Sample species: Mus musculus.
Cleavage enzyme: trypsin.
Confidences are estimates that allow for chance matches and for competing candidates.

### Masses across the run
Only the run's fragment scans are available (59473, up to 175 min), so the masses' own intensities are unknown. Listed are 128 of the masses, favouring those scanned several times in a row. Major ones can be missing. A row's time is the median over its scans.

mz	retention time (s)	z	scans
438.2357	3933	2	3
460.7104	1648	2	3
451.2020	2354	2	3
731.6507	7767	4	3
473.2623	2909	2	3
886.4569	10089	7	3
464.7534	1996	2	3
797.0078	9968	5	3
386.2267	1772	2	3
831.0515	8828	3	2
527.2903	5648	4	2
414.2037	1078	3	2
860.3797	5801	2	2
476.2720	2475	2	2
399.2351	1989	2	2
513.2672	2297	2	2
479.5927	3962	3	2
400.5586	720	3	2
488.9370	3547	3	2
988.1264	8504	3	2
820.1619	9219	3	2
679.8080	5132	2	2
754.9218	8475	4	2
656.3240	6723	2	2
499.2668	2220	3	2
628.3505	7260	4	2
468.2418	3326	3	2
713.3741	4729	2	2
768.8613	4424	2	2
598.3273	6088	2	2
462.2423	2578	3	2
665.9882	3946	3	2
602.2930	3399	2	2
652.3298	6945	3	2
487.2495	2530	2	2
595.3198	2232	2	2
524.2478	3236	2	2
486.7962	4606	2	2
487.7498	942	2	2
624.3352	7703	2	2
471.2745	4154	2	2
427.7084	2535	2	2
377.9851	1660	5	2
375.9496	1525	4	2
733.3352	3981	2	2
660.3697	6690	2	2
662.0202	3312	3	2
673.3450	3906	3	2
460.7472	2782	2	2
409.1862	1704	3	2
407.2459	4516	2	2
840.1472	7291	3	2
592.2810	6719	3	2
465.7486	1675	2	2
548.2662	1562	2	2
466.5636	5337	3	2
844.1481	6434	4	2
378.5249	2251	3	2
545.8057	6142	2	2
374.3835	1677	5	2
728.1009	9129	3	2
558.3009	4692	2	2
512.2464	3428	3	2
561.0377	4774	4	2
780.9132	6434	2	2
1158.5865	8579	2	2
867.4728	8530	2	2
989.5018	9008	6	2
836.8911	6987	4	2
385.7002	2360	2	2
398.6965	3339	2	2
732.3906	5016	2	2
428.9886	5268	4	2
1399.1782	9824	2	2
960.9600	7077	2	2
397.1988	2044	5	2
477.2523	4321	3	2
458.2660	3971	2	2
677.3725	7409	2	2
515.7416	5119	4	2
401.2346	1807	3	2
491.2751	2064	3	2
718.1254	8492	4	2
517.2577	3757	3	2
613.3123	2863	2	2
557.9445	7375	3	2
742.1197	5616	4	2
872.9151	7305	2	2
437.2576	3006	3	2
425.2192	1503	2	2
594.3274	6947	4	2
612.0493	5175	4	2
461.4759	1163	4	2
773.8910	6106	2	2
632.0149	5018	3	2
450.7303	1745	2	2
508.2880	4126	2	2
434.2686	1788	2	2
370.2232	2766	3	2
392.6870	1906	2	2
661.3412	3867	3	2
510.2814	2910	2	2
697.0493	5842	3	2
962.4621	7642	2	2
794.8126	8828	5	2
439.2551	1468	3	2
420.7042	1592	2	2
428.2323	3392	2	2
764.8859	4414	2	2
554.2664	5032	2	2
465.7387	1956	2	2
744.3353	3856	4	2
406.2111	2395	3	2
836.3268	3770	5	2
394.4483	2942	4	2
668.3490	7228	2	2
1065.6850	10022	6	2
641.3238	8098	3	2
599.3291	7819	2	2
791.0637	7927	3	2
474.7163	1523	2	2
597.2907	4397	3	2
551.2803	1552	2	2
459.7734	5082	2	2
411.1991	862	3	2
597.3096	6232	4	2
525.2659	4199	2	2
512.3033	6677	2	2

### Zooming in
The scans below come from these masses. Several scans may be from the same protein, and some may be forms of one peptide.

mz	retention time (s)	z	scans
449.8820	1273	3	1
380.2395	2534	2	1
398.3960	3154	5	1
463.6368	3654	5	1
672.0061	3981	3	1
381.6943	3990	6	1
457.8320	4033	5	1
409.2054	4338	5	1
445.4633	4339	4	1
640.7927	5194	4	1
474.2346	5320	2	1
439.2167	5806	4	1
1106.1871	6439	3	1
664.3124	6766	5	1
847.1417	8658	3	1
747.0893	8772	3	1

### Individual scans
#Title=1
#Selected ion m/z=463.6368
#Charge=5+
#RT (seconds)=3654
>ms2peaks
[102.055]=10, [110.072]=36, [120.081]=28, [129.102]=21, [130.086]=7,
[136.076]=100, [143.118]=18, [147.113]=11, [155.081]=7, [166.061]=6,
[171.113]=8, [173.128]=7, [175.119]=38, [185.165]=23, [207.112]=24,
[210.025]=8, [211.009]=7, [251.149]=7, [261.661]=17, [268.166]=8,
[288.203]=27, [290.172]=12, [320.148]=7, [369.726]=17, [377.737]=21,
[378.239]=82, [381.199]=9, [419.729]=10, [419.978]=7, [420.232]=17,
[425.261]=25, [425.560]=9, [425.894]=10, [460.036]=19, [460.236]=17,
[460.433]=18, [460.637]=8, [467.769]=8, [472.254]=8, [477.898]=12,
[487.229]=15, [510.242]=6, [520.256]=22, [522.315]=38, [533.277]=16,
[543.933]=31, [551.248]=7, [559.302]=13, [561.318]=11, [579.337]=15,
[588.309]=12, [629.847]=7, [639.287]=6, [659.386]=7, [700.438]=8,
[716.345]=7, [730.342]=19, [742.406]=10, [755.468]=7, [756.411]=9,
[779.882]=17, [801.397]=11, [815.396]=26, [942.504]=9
Fragment ions: E immonium (102.055), H immonium (110.072), F immonium (120.081), Y immonium (136.076), int. VA-CO (143.118), int. VA (171.113), y1 (175.119), int. HL (251.149), y4(2+) (261.661), y2 (288.203), b5(2+) (320.148), b3 (381.199), y7-NH3(2+) (419.729), y3 (425.261), precursor-H2O(5+) (460.036), precursor-NH3(5+) (460.236), precursor-NH3(5+) M+1 (460.433), precursor-NH3(5+) M+2 (460.637), b11(3+) (487.229), b4 (510.242), b12(3+) (520.256), y4 (522.315), b13(3+) (543.933), b8-NH3(2+) (551.248), y13(3+) (559.302), b5 (639.287), b11(2+) (730.342), y6 (756.411), b12(2+) (779.882), b13(2+) (815.396)
Assignment: SRHEEH(+57.02)ERPPFVAYPHLR
Match confidence: uncertain, 60%
Alternative assignments: SRHEEHE(+57.02)RPPFVAYPHLR (outside chance, 10%); something else (outside chance, 30%)
The peaks do not settle the modification site.
Source protein: Cytochrome c oxidase subunit 6A1, mitochondrial (Cox6a1, P43024), if the peptide is right

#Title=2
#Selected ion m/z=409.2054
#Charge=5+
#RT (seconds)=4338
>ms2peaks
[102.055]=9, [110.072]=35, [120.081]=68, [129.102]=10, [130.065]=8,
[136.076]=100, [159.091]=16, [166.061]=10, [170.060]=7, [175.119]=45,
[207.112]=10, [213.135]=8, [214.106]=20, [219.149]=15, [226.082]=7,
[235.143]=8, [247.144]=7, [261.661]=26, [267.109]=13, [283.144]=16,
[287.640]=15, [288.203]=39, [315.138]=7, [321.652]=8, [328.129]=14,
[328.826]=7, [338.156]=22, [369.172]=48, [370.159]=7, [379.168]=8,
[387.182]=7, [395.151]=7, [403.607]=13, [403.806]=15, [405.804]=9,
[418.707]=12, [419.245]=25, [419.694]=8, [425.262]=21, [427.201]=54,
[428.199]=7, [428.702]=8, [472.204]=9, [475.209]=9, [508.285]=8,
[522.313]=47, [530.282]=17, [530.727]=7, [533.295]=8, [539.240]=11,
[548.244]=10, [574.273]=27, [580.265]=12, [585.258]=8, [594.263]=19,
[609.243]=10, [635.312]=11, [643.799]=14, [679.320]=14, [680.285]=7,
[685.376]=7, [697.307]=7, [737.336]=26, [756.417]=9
Fragment ions: E immonium (102.055), H immonium (110.072), F immonium (120.081), Y immonium (136.076), b1 (166.061), y1 (175.119), y3(2+) (213.135), int. FV-CO (219.149), int. FV (247.144), y4(2+) (261.661), a2 (267.109), y2 (288.203), b7(3+) (315.138), precursor-NH3(5+) (405.804), y3 (425.262), b7(2+) (472.204), y4 (522.313), b9-H2O(2+) (585.258), b9(2+) (594.263), b10(2+) (643.799), b11(2+) (679.320), y5 (685.376), y6 (756.417)
Assignment: (+27.99)-HEEHERPPFVAYPHLR
Match confidence: uncertain, 60%
Alternative assignments: something else (uncertain, 40%)
Source protein: Cytochrome c oxidase subunit 6A1, mitochondrial (Cox6a1, P43024), if the peptide is right

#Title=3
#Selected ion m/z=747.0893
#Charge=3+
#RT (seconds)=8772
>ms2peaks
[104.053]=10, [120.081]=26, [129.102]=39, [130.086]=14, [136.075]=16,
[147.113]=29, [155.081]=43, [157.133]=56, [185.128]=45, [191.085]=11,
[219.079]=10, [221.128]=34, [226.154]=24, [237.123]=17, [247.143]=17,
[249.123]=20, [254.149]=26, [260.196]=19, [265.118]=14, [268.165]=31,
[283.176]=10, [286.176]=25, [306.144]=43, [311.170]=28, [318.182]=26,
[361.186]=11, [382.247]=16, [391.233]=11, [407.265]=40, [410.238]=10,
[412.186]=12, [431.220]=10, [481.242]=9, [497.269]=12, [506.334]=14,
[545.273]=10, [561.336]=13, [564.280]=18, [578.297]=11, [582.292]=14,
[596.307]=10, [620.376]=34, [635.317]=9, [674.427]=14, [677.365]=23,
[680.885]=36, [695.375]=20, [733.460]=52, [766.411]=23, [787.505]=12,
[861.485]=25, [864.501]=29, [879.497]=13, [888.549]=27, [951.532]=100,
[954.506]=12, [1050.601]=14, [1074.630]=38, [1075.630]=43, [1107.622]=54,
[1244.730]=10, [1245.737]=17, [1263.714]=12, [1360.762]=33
Fragment ions: M immonium (104.053), F immonium (120.081), y1-H2O (129.102), y1-NH3 (130.086), Y immonium (136.075), y1 (147.113), int. PG (155.081), a2 (157.133), b2 (185.128), int. SM-CO (191.085), int. SM (219.079), int. TY-CO (237.123), int. FV (247.143), int. PGV (254.149), y2 (260.196), int. TY (265.118), b3-H2O (268.165), b3 (286.176), int. PGVG (311.170), int. FVA (318.182), int. NVF (361.186), y3 (407.265), int. PGVGV (410.238), int. TYF (412.186), int. YFVA (481.242), int. PGVGVS (497.269), y4 (506.334), b5-H2O (578.297), b5 (596.307), y5 (620.376), b6-H2O (677.365), y13(2+) (680.885), b6 (695.375), y6 (733.460), b7 (766.411), b8-H2O (861.485), y7 (864.501), b8 (879.497), y8 (951.532), y9 (1050.601), y10 (1107.622), y12 (1263.714), y13 (1360.762)
Assignment: ALTYFVALPGVGVSMLNVFLK
Match confidence: secure, 99%
Source protein: Cytochrome c oxidase subunit 6A1, mitochondrial (Cox6a1, P43024)
Likely also present: TFGIWTLLSSVIR (2+, m/z 746.93): b2 (249.123), b3 (306.144), y5 (561.336), y7 (787.505), y8 (888.549), y9 (1074.630), y11 (1244.730)

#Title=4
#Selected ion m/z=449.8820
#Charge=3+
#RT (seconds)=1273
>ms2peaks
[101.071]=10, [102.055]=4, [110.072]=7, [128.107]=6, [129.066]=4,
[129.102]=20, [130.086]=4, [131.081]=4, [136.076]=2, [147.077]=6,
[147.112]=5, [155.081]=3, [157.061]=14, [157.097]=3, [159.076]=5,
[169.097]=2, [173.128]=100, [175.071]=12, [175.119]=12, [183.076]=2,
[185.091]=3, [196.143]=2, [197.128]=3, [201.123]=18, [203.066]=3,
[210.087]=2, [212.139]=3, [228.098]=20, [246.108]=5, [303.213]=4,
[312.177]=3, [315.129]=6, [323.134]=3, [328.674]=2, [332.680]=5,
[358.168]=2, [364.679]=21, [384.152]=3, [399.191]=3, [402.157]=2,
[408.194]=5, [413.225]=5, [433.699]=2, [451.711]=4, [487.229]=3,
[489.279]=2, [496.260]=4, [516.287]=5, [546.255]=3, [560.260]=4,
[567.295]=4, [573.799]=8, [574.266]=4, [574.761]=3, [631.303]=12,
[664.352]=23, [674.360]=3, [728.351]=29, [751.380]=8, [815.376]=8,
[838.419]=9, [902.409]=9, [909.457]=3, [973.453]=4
Fragment ions: H immonium (110.072), int. SA-CO (131.081), int. SS-CO (147.077), int. SS-H2O (157.061), int. SP-CO (157.097), int. SA (159.076), int. PA (169.097), a2 (173.128), int. SS (175.071), y1 (175.119), int. SP (185.091), b2 (201.123), int. SSA-H2O (228.098), int. SSA (246.108), y2 (312.177), y6-CH4SO(2+) (332.680), y6(2+) (364.679), y7-H2O(2+) (399.191), y7(2+) (408.194), y3 (413.225), y8(2+) (451.711), y9(2+) (487.229), y4-CH4SO (496.260), y4 (560.260), y11(2+) (574.266), y5 (631.303), y6-CH4SO (664.352), y6 (728.351), y7-CH4SO (751.380), y7 (815.376), y8-CH4SO (838.419), y8 (902.409), y9-CH4SO (909.457), y9 (973.453)
Assignment: TVSSASSPAM(+15.99)THR
Match confidence: secure, 99%
Source protein: Anion exchange protein (Slc4a4, A7E1Z5)

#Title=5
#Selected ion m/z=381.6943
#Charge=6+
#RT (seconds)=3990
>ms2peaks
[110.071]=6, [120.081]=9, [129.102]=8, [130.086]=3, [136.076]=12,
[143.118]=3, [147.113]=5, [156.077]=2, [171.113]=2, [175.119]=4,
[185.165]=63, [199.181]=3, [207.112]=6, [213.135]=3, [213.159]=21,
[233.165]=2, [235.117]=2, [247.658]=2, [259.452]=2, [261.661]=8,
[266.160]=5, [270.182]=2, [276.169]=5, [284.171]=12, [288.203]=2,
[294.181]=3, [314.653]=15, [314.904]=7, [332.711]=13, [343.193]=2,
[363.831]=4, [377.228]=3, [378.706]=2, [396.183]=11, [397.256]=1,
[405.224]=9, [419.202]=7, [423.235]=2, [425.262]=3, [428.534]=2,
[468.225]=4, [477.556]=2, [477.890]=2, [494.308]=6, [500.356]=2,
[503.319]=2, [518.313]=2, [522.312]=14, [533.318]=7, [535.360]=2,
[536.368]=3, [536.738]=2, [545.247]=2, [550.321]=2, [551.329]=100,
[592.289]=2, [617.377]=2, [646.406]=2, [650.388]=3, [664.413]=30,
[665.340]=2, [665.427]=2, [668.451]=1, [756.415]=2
Fragment ions: H immonium (110.071), F immonium (120.081), Y immonium (136.076), y1 (175.119), y3(2+) (213.135), y4(2+) (261.661), y2 (288.203), y5(2+) (343.193), b8(3+) (363.831), b9(3+) (396.183), y3 (425.262), b10(3+) (428.534), b11(3+) (477.556), b11(3+) M+1 (477.890), y4 (522.312), b8(2+) (545.247), y6 (756.415)
Assignment: (+27.99)-SRHEEHERPPFVAYPHLR
Match confidence: outside chance, 30%
Alternative assignments: S(+27.99)RHEEHERPPFVAYPHLR (outside chance, 10%); something else (uncertain, 60%)
The peaks do not settle the modification site.
Source protein: Cytochrome c oxidase subunit 6A1, mitochondrial (Cox6a1, P43024), if the peptide is right

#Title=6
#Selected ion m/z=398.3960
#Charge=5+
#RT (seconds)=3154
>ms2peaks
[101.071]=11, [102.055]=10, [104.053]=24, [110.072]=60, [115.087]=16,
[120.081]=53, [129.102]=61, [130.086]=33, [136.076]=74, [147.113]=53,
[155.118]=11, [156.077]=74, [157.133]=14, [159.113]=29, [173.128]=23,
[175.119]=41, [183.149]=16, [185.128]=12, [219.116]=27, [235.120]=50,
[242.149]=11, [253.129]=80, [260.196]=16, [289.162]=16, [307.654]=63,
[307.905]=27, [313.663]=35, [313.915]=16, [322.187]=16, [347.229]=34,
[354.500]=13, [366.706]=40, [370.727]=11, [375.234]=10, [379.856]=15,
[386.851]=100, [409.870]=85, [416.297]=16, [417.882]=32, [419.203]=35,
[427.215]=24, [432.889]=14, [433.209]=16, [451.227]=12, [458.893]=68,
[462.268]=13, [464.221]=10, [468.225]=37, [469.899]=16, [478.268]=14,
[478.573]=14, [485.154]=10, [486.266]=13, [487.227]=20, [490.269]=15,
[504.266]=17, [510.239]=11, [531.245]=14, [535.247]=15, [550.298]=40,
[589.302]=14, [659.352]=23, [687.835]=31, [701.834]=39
Fragment ions: E immonium (102.055), H immonium (110.072), F immonium (120.081), Y immonium (136.076), y1 (156.077), y2-H2O (235.120), y2 (253.129), b8(3+) (354.500), b9(3+) (386.851), b10(3+) (419.203), b11(3+) (468.225), y4 (487.227), b4 (510.239), b8(2+) (531.245), b11(2+) (701.834)
Assignment: SRHEEHERPPFVAYPH
Match confidence: secure, 99%
Source protein: Cytochrome c oxidase subunit 6A1, mitochondrial (Cox6a1, P43024)

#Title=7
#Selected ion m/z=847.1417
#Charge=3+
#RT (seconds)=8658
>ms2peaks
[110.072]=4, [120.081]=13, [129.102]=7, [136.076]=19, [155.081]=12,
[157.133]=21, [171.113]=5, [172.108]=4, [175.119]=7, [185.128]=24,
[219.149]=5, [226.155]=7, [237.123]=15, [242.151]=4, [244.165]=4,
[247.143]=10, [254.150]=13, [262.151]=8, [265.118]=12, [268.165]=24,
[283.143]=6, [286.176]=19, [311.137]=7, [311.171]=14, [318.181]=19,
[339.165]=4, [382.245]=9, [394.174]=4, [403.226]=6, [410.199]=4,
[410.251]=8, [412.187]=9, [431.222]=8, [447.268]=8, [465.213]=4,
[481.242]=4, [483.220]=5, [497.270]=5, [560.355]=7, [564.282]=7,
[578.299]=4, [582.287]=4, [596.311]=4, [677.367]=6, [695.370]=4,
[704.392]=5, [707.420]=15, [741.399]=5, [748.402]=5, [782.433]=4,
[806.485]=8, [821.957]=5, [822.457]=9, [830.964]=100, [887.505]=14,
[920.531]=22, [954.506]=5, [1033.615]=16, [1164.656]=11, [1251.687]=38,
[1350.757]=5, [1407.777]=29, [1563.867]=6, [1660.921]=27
Compared with scan 3, this peptide measures about 300.16 Da heavier. Shared peaks include scan 3's b2, b3, b5 and b6. Shifted by that mass: scan 3's y1 to 447.268 (y3 here), y2 to 560.355 (y4 here), y3 to 707.420 (y5 here), y4 to 806.485 (y6 here), y5 to 920.531 (y7 here).
Fragment ions: F immonium (120.081), Y immonium (136.076), int. PG (155.081), a2 (157.133), int. VA (171.113), y1 (175.119), b2 (185.128), int. FV-CO (219.149), int. TY-CO (237.123), int. FV (247.143), int. PGV (254.150), y2 (262.151), int. TY (265.118), b3-H2O (268.165), int. YF-CO (283.143), b3 (286.176), int. YF (311.137), int. PGVG (311.171), int. FVA (318.181), int. TYF-H2O (394.174), int. TYF (412.187), y3 (447.268), int. YFVA (481.242), int. PGVGVS (497.270), y4 (560.355), b5-H2O (578.299), b5 (596.311), b6-H2O (677.367), b6 (695.370), y12(2+) (704.392), y5 (707.420), b7-H2O (748.402), y14(2+) (782.433), y6 (806.485), y15-H2O(2+) (821.957), y15-NH3(2+) (822.457), y15(2+) (830.964), y16(2+) (887.505), y7 (920.531), y8 (1033.615), y9 (1164.656), y10 (1251.687), y11 (1350.757), y12 (1407.777), y14 (1563.867), y15 (1660.921)
Assignment: ALTYFVALPGVGVSMLNVFLK(+57.02)SR
Match confidence: probable, 90%
Source protein: Cytochrome c oxidase subunit 6A1, mitochondrial (Cox6a1, P43024)

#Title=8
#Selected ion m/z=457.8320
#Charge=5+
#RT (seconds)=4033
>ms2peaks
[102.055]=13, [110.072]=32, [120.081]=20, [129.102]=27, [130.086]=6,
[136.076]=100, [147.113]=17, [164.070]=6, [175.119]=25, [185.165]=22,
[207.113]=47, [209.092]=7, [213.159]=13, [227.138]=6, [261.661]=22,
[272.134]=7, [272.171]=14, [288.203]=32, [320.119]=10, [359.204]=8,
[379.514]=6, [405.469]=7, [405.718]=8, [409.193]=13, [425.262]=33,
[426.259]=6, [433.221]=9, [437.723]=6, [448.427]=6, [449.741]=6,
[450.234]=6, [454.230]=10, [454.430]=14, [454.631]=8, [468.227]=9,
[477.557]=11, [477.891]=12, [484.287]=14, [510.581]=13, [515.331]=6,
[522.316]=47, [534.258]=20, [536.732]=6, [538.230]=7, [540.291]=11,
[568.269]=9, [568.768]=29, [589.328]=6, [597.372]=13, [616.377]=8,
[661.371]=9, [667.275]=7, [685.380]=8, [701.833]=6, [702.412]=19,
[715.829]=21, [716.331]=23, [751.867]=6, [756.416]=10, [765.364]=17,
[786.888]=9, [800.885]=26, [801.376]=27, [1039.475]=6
Fragment ions: E immonium (102.055), H immonium (110.072), F immonium (120.081), Y immonium (136.076), y1 (175.119), y4(2+) (261.661), b2 (272.134), y2 (288.203), b3 (409.193), y3 (425.262), precursor-H2O(5+) (454.230), precursor-NH3(5+) (454.430), precursor-NH3(5+) M+1 (454.631), b11(3+) (477.557), b11(3+) M+1 (477.891), b12(3+) (510.581), y4 (522.316), b13(3+) (534.258), b8-NH3(2+) (536.732), b4 (538.230), y13(3+) (540.291), b5 (667.275), y5 (685.380), b11(2+) (715.829), b11(2+) M+1 (716.331), y6 (756.416), b12(2+) (765.364), b13(2+) (800.885)
Assignment: (+27.99)-SRHEEHERPPFVAYPHLR
Match confidence: probable, 85%
Alternative assignments: something else (outside chance, 15%)
Source protein: Cytochrome c oxidase subunit 6A1, mitochondrial (Cox6a1, P43024)

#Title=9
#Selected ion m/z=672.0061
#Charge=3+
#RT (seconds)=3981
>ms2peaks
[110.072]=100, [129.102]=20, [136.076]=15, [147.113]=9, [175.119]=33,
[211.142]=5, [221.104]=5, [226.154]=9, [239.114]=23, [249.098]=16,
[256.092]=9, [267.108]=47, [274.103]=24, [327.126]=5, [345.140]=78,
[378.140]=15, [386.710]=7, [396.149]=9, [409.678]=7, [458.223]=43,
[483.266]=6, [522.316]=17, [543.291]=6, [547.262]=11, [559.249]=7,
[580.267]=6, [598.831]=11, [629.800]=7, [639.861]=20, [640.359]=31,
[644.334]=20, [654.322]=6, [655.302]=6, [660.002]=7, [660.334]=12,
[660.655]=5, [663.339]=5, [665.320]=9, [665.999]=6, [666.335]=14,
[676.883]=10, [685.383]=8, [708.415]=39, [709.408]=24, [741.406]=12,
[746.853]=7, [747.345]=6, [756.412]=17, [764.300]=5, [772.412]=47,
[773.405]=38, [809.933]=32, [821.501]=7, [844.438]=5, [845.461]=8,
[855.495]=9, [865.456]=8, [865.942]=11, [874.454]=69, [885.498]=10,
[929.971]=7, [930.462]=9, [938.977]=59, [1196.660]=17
Against scan 8, the neutral mass is about 271.13 Da lighter. Shared peaks include that scan's y1, y4, y5 and y6. Moved by the same mass, divided by the ion's charge: that scan's b4 to 267.108 (b2 here), b5 to 396.149 (b3 here), b11(2+) to 580.267 (b9(2+) here), b12(2+) to 629.800 (b10(2+) here), b13(2+) to 665.320 (b11(2+) here).
Fragment ions: H immonium (110.072), Y immonium (136.076), y1 (175.119), a2 (239.114), b2-H2O (249.098), b2 (267.108), b3-H2O (378.140), b3 (396.149), b6(2+) (409.678), y4 (522.316), b9(2+) (580.267), y10(2+) (598.831), b10(2+) (629.800), b11(2+) (665.320), precursor-H2O(3+) (665.999), precursor-NH3(3+) (666.335), y11(2+) (676.883), y5 (685.383), y12(2+) (741.406), b12(2+) (746.853), y6 (756.412), y13(2+) (809.933), y14-H2O(2+) (865.456), y14-NH3(2+) (865.942), y14(2+) (874.454), y15-H2O(2+) (929.971), y15-NH3(2+) (930.462), y15(2+) (938.977), y10 (1196.660)
Assignment: HEEHERPPFVAYPHLR
Match confidence: secure, 99%
Source protein: Cytochrome c oxidase subunit 6A1, mitochondrial (Cox6a1, P43024)

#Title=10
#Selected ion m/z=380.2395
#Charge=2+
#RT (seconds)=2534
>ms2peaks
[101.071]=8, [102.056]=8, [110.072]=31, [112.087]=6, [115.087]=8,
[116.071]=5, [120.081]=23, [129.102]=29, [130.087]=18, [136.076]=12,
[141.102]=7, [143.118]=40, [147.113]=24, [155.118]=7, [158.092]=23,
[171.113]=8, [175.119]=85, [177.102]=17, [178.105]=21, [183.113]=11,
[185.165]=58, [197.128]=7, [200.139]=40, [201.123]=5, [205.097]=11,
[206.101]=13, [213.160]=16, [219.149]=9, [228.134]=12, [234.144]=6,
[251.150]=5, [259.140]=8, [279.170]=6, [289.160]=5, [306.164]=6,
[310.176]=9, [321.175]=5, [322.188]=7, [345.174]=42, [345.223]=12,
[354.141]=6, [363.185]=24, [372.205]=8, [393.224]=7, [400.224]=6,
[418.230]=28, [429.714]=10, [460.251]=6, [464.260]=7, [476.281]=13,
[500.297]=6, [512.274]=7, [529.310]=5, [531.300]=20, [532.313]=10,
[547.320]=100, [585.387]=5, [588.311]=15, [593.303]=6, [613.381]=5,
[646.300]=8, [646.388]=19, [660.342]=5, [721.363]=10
Fragment ions: R-NH3 immonium (112.087), y1-NH3 (158.092), y1 (175.119), a2 (185.165), b2 (213.160), y2-NH3 (259.140), y4 (476.281), y5-H2O (529.310), y5 (547.320), y6 (646.388)
Assignment: IVASITR
Match confidence: probable, 95%
Source protein: Y+L amino acid transporter 1 (Slc7a7, Q9Z1K8)

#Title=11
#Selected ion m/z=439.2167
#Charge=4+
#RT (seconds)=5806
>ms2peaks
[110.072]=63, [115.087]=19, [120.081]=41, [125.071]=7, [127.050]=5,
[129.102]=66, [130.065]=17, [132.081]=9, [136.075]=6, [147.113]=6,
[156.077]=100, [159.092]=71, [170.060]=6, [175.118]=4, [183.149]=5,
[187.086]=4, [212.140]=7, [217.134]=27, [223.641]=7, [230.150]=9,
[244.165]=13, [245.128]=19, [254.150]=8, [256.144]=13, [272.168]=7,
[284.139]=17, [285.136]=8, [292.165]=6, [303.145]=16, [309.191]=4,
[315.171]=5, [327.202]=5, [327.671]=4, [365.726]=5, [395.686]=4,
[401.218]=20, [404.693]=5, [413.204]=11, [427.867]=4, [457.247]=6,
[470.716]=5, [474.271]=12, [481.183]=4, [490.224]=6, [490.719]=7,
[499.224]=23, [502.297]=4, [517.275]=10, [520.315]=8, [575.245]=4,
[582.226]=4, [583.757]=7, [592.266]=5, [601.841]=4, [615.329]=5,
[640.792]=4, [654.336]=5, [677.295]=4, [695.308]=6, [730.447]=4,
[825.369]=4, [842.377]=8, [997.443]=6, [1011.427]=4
Fragment ions: H immonium (110.072), F immonium (120.081), y1 (156.077), W immonium (159.092), b2-H2O (212.140), int. PF-CO (217.134), b2 (230.150), int. PF (245.128), int. PW-CO (256.144), int. PW (284.139), y2-H2O (285.136), y2 (303.145), b3-H2O (309.191), b3 (327.202), y5(2+) (327.671), y7-NH3(2+) (404.693), y7(2+) (413.204), b4-NH3 (457.247), y8(2+) (470.716), b4 (474.271), y9-H2O(2+) (490.224), y9-NH3(2+) (490.719), y9(2+) (499.224), y4 (517.275), y10-NH3(2+) (583.757), y10(2+) (592.266), y11(2+) (640.792), y5 (654.336), y9 (997.443)
Assignment: TKPFPWGDGNHTLFH
Match confidence: secure, 98%
Source protein: Cytochrome c oxidase subunit 6A1, mitochondrial (Cox6a1, P43024)

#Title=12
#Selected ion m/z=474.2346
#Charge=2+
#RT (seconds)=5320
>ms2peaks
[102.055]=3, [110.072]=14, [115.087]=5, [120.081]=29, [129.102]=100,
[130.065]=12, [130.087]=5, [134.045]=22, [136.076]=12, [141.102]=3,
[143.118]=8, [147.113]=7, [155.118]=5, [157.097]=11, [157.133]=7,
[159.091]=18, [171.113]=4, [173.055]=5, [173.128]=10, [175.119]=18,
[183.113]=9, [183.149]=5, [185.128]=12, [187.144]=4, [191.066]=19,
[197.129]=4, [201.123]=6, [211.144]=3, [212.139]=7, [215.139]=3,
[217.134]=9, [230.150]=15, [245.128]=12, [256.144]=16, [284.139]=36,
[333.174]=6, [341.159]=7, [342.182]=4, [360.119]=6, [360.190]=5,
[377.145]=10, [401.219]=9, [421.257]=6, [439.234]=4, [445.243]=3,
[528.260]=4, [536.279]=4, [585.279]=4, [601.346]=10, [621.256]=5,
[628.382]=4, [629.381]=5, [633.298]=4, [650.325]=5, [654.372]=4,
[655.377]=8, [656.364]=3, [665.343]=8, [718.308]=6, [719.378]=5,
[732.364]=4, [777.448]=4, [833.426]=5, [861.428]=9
Fragment ions: F immonium (120.081), y1 (134.045), W immonium (159.091), y2-H2O (173.055), y2 (191.066), b2-H2O (212.139), b2 (230.150), int. PWG (341.159), int. PFP (342.182), y3 (377.145), int. PFPW (528.260), int. PFPWG (585.279)
Assignment: TKPFPWGD
Match confidence: secure, 98%
Source protein: Cytochrome c oxidase subunit 6A1, mitochondrial (Cox6a1, P43024)

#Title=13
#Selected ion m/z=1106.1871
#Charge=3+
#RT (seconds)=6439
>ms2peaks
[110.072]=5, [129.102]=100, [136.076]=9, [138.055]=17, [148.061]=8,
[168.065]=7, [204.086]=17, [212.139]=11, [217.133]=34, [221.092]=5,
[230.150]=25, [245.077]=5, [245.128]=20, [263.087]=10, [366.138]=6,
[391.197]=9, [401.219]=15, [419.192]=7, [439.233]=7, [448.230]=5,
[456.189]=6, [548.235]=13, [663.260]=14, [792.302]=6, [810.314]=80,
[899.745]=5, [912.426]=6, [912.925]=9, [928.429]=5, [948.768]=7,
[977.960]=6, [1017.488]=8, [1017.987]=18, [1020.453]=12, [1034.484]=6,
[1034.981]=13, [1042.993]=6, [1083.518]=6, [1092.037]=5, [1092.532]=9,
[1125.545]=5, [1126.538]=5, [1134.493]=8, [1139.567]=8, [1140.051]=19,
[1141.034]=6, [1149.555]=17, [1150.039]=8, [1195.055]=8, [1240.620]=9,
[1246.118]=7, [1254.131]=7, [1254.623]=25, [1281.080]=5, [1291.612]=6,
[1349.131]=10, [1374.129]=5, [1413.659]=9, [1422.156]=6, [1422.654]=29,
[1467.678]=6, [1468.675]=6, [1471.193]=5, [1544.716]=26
Fragment ions: H immonium (110.072), Y immonium (136.076), y1 (148.061), b2-H2O (212.139), b2 (230.150), y2-H2O (245.077), y2 (263.087), int. PTGY (419.192), int. NPHV (448.230), int. PWGD (456.189), int. PTGYE (548.235), int. PTGYED (663.260), y7-H2O (792.302), y7 (810.314), b8-NH3 (912.426), y9 (1020.453), b19-NH3(2+) (1083.518), b19(2+) (1092.037), b19(2+) M+1 (1092.532), y10 (1134.493), b20-H2O(2+) (1140.051), b22(2+) (1254.131), y25(2+) (1422.156), y13 (1467.678), y13 M+1 (1468.675)
Assignment: TKPFPWGDGNHTLFHNPHVNPLPTGYEDE
Match confidence: probable, 90%
Source protein: Cytochrome c oxidase subunit 6A1, mitochondrial (Cox6a1, P43024)

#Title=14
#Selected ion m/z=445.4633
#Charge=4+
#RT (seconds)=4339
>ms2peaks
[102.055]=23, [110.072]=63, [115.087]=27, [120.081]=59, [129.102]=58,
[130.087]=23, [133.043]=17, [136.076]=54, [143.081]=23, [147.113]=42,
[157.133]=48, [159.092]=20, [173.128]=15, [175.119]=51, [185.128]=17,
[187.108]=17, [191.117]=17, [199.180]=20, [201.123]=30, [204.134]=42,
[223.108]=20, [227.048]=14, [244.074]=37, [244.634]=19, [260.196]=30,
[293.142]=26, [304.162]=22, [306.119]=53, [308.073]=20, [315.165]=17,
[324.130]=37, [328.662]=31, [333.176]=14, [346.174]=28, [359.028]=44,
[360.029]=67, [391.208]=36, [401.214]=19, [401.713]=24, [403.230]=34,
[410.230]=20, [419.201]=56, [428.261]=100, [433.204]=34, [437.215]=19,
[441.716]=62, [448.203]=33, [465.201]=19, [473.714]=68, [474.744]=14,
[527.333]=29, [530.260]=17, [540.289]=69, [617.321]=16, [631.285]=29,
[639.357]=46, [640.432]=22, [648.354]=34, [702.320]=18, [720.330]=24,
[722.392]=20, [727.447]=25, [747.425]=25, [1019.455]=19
Fragment ions: a1 (102.055), H immonium (110.072), C(cam) immonium (133.043), y1 (175.119), y2 (304.162), b3-H2O (306.119), b3 (324.130), y3 (403.230), b4-H2O (419.201), b4 (437.215), y7-CH4SO(2+) (441.716), y7-NH3(2+) (465.201), y7(2+) (473.714), y8(2+) (530.260), y4 (540.289), b6-H2O (631.285), y5 (639.357), b7-H2O (702.320), b7 (720.330), y6-CH4SO (722.392)
Assignment: EGHLPDAIC(+57.02)M(+15.99)VHVER
Match confidence: secure, 99%
Source protein: Y+L amino acid transporter 1 (Slc7a7, Q9Z1K8)

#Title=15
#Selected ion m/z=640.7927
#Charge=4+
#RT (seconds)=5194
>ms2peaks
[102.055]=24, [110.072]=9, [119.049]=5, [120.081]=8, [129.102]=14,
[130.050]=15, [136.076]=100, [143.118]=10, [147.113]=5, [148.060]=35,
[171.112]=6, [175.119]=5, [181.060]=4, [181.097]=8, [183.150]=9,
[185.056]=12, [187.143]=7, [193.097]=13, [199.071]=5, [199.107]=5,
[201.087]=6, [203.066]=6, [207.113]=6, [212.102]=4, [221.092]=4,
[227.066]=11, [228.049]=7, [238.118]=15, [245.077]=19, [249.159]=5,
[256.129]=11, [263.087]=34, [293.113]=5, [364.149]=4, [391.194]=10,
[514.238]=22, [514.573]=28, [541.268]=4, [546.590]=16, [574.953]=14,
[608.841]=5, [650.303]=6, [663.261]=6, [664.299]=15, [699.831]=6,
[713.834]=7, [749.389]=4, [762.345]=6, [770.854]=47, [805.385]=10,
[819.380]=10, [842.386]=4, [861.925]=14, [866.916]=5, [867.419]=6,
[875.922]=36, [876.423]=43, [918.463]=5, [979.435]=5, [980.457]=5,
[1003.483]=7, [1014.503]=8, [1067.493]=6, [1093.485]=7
Against scan 13, the neutral mass is about 756.40 Da lighter. Shared peaks include scan 13's y1 and y2. Shifted by that mass, divided by the ion's charge: scan 13's b19(2+) to 713.834 (b13(2+) here), b22(2+) to 875.922 (b16(2+) here).
Fragment ions: E immonium (102.055), H immonium (110.072), F immonium (120.081), y1-H2O (130.050), Y immonium (136.076), y1 (148.060), int. PT-CO (171.112), int. PT-H2O (181.097), int. GY-CO (193.097), int. PT (199.107), int. NP (212.102), int. GY (221.092), int. PTG-H2O (238.118), y2-H2O (245.077), int. PTG (256.129), y2 (263.087), int. YE (293.113), b14(3+) (514.238), b14(3+) M+1 (514.573), b15(3+) (546.590), int. PTGYED (663.261), b12(2+) (664.299), b13(2+) (713.834), b14-NH3(2+) (762.345), b14(2+) (770.854), b15(2+) (819.380), b16-H2O(2+) (866.916), b16-H2O(2+) M+1 (867.419), b16(2+) (875.922), b16(2+) M+1 (876.423), b9 (979.435), b19(2+) (1003.483), b10 (1093.485)
Assignment: GDGNHTLFHNPHVNPLPTGYEDE
Match confidence: secure, 99%
Source protein: Cytochrome c oxidase subunit 6A1, mitochondrial (Cox6a1, P43024)

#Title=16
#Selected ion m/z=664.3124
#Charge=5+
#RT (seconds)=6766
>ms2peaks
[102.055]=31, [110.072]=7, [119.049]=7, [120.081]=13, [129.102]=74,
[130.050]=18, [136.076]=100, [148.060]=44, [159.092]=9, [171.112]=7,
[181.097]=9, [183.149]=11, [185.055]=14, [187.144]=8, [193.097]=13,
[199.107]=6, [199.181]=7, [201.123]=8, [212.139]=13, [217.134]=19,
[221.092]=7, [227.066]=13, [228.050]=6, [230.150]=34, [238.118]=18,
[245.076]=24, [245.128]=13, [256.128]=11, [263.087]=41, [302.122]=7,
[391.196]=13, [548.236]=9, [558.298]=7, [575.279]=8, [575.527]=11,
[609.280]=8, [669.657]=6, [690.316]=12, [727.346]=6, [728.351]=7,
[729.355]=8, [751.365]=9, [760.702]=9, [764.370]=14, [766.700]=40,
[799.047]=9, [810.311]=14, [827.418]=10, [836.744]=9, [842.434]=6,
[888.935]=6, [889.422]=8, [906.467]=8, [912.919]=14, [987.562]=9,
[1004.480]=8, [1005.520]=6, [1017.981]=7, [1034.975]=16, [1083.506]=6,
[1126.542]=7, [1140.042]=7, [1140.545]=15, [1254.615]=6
Fragment ions: E immonium (102.055), H immonium (110.072), F immonium (120.081), y1-H2O (130.050), Y immonium (136.076), y1 (148.060), W immonium (159.092), int. PT-CO (171.112), int. PT-H2O (181.097), int. GY-CO (193.097), int. PT (199.107), b2-H2O (212.139), int. PF-CO (217.134), int. GY (221.092), b2 (230.150), int. PTG-H2O (238.118), y2-H2O (245.076), int. PF (245.128), int. PTG (256.128), y2 (263.087), int. PTGYE (548.236), b19(3+) (728.351), b20(3+) (766.700), b21(3+) (799.047), y7 (810.311), b22(3+) (836.744), b20-H2O(2+) (1140.545), b22(2+) (1254.615)
Assignment: TKPFPWGDGNHTLFHNPHVN(+0.98)PLPTGYEDE
Match confidence: outside chance, 30%
Alternative assignments: TKPFPWGDGN(+0.98)HTLFHNPHVNPLPTGYEDE (outside chance, 25%); TKPFPWGDGNHTLFHN(+0.98)PHVNPLPTGYEDE (outside chance, 25%); something else (outside chance, 20%)
The peaks do not settle the modification site.
Source protein: Cytochrome c oxidase subunit 6A1, mitochondrial (Cox6a1, P43024), if the peptide is right

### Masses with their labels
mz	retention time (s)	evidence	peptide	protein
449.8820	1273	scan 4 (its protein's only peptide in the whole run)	TVSSASSPAM(+15.99)THR	Slc4a4 (rests on one peptide)
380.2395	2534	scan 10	IVASITR	Slc7a7
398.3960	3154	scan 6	SRHEEHERPPFVAYPH	Cox6a1
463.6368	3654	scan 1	SRHEEH(+57.02)ERPPFVAYPHLR (uncertain)	Cox6a1, if the peptide is right
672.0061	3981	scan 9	HEEHERPPFVAYPHLR	Cox6a1
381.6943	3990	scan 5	(+27.99)-SRHEEHERPPFVAYPHLR (only a guess)	Cox6a1, if the peptide is right
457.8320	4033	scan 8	(+27.99)-SRHEEHERPPFVAYPHLR	Cox6a1
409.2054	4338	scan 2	(+27.99)-HEEHERPPFVAYPHLR (uncertain)	Cox6a1, if the peptide is right
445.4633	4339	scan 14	EGHLPDAIC(+57.02)M(+15.99)VHVER	Slc7a7
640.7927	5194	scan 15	GDGNHTLFHNPHVNPLPTGYEDE	Cox6a1
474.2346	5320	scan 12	TKPFPWGD	Cox6a1
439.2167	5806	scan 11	TKPFPWGDGNHTLFH	Cox6a1
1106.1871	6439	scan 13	TKPFPWGDGNHTLFHNPHVNPLPTGYEDE	Cox6a1
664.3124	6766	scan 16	TKPFPWGDGNHTLFHNPHVN(+0.98)PLPTGYEDE (only a guess)	Cox6a1, if the peptide is right
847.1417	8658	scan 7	ALTYFVALPGVGVSMLNVFLK(+57.02)SR	Cox6a1
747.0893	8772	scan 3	ALTYFVALPGVGVSMLNVFLK	Cox6a1

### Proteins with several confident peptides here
- Scans 3, 6, 7, 8, 9, 11, 12, 13 and 15: 9 peptides of Cytochrome c oxidase subunit 6A1, mitochondrial (Cox6a1, P43024). These scans cover residues 42-80 and 83-111 of its 111 residues. Scans 1, 2, 5 and 16 may belong here too.
- Scans 10 and 14: 2 peptides of Y+L amino acid transporter 1 (Slc7a7, Q9Z1K8). These scans cover residues 342-356 and 476-482 of its 510 residues.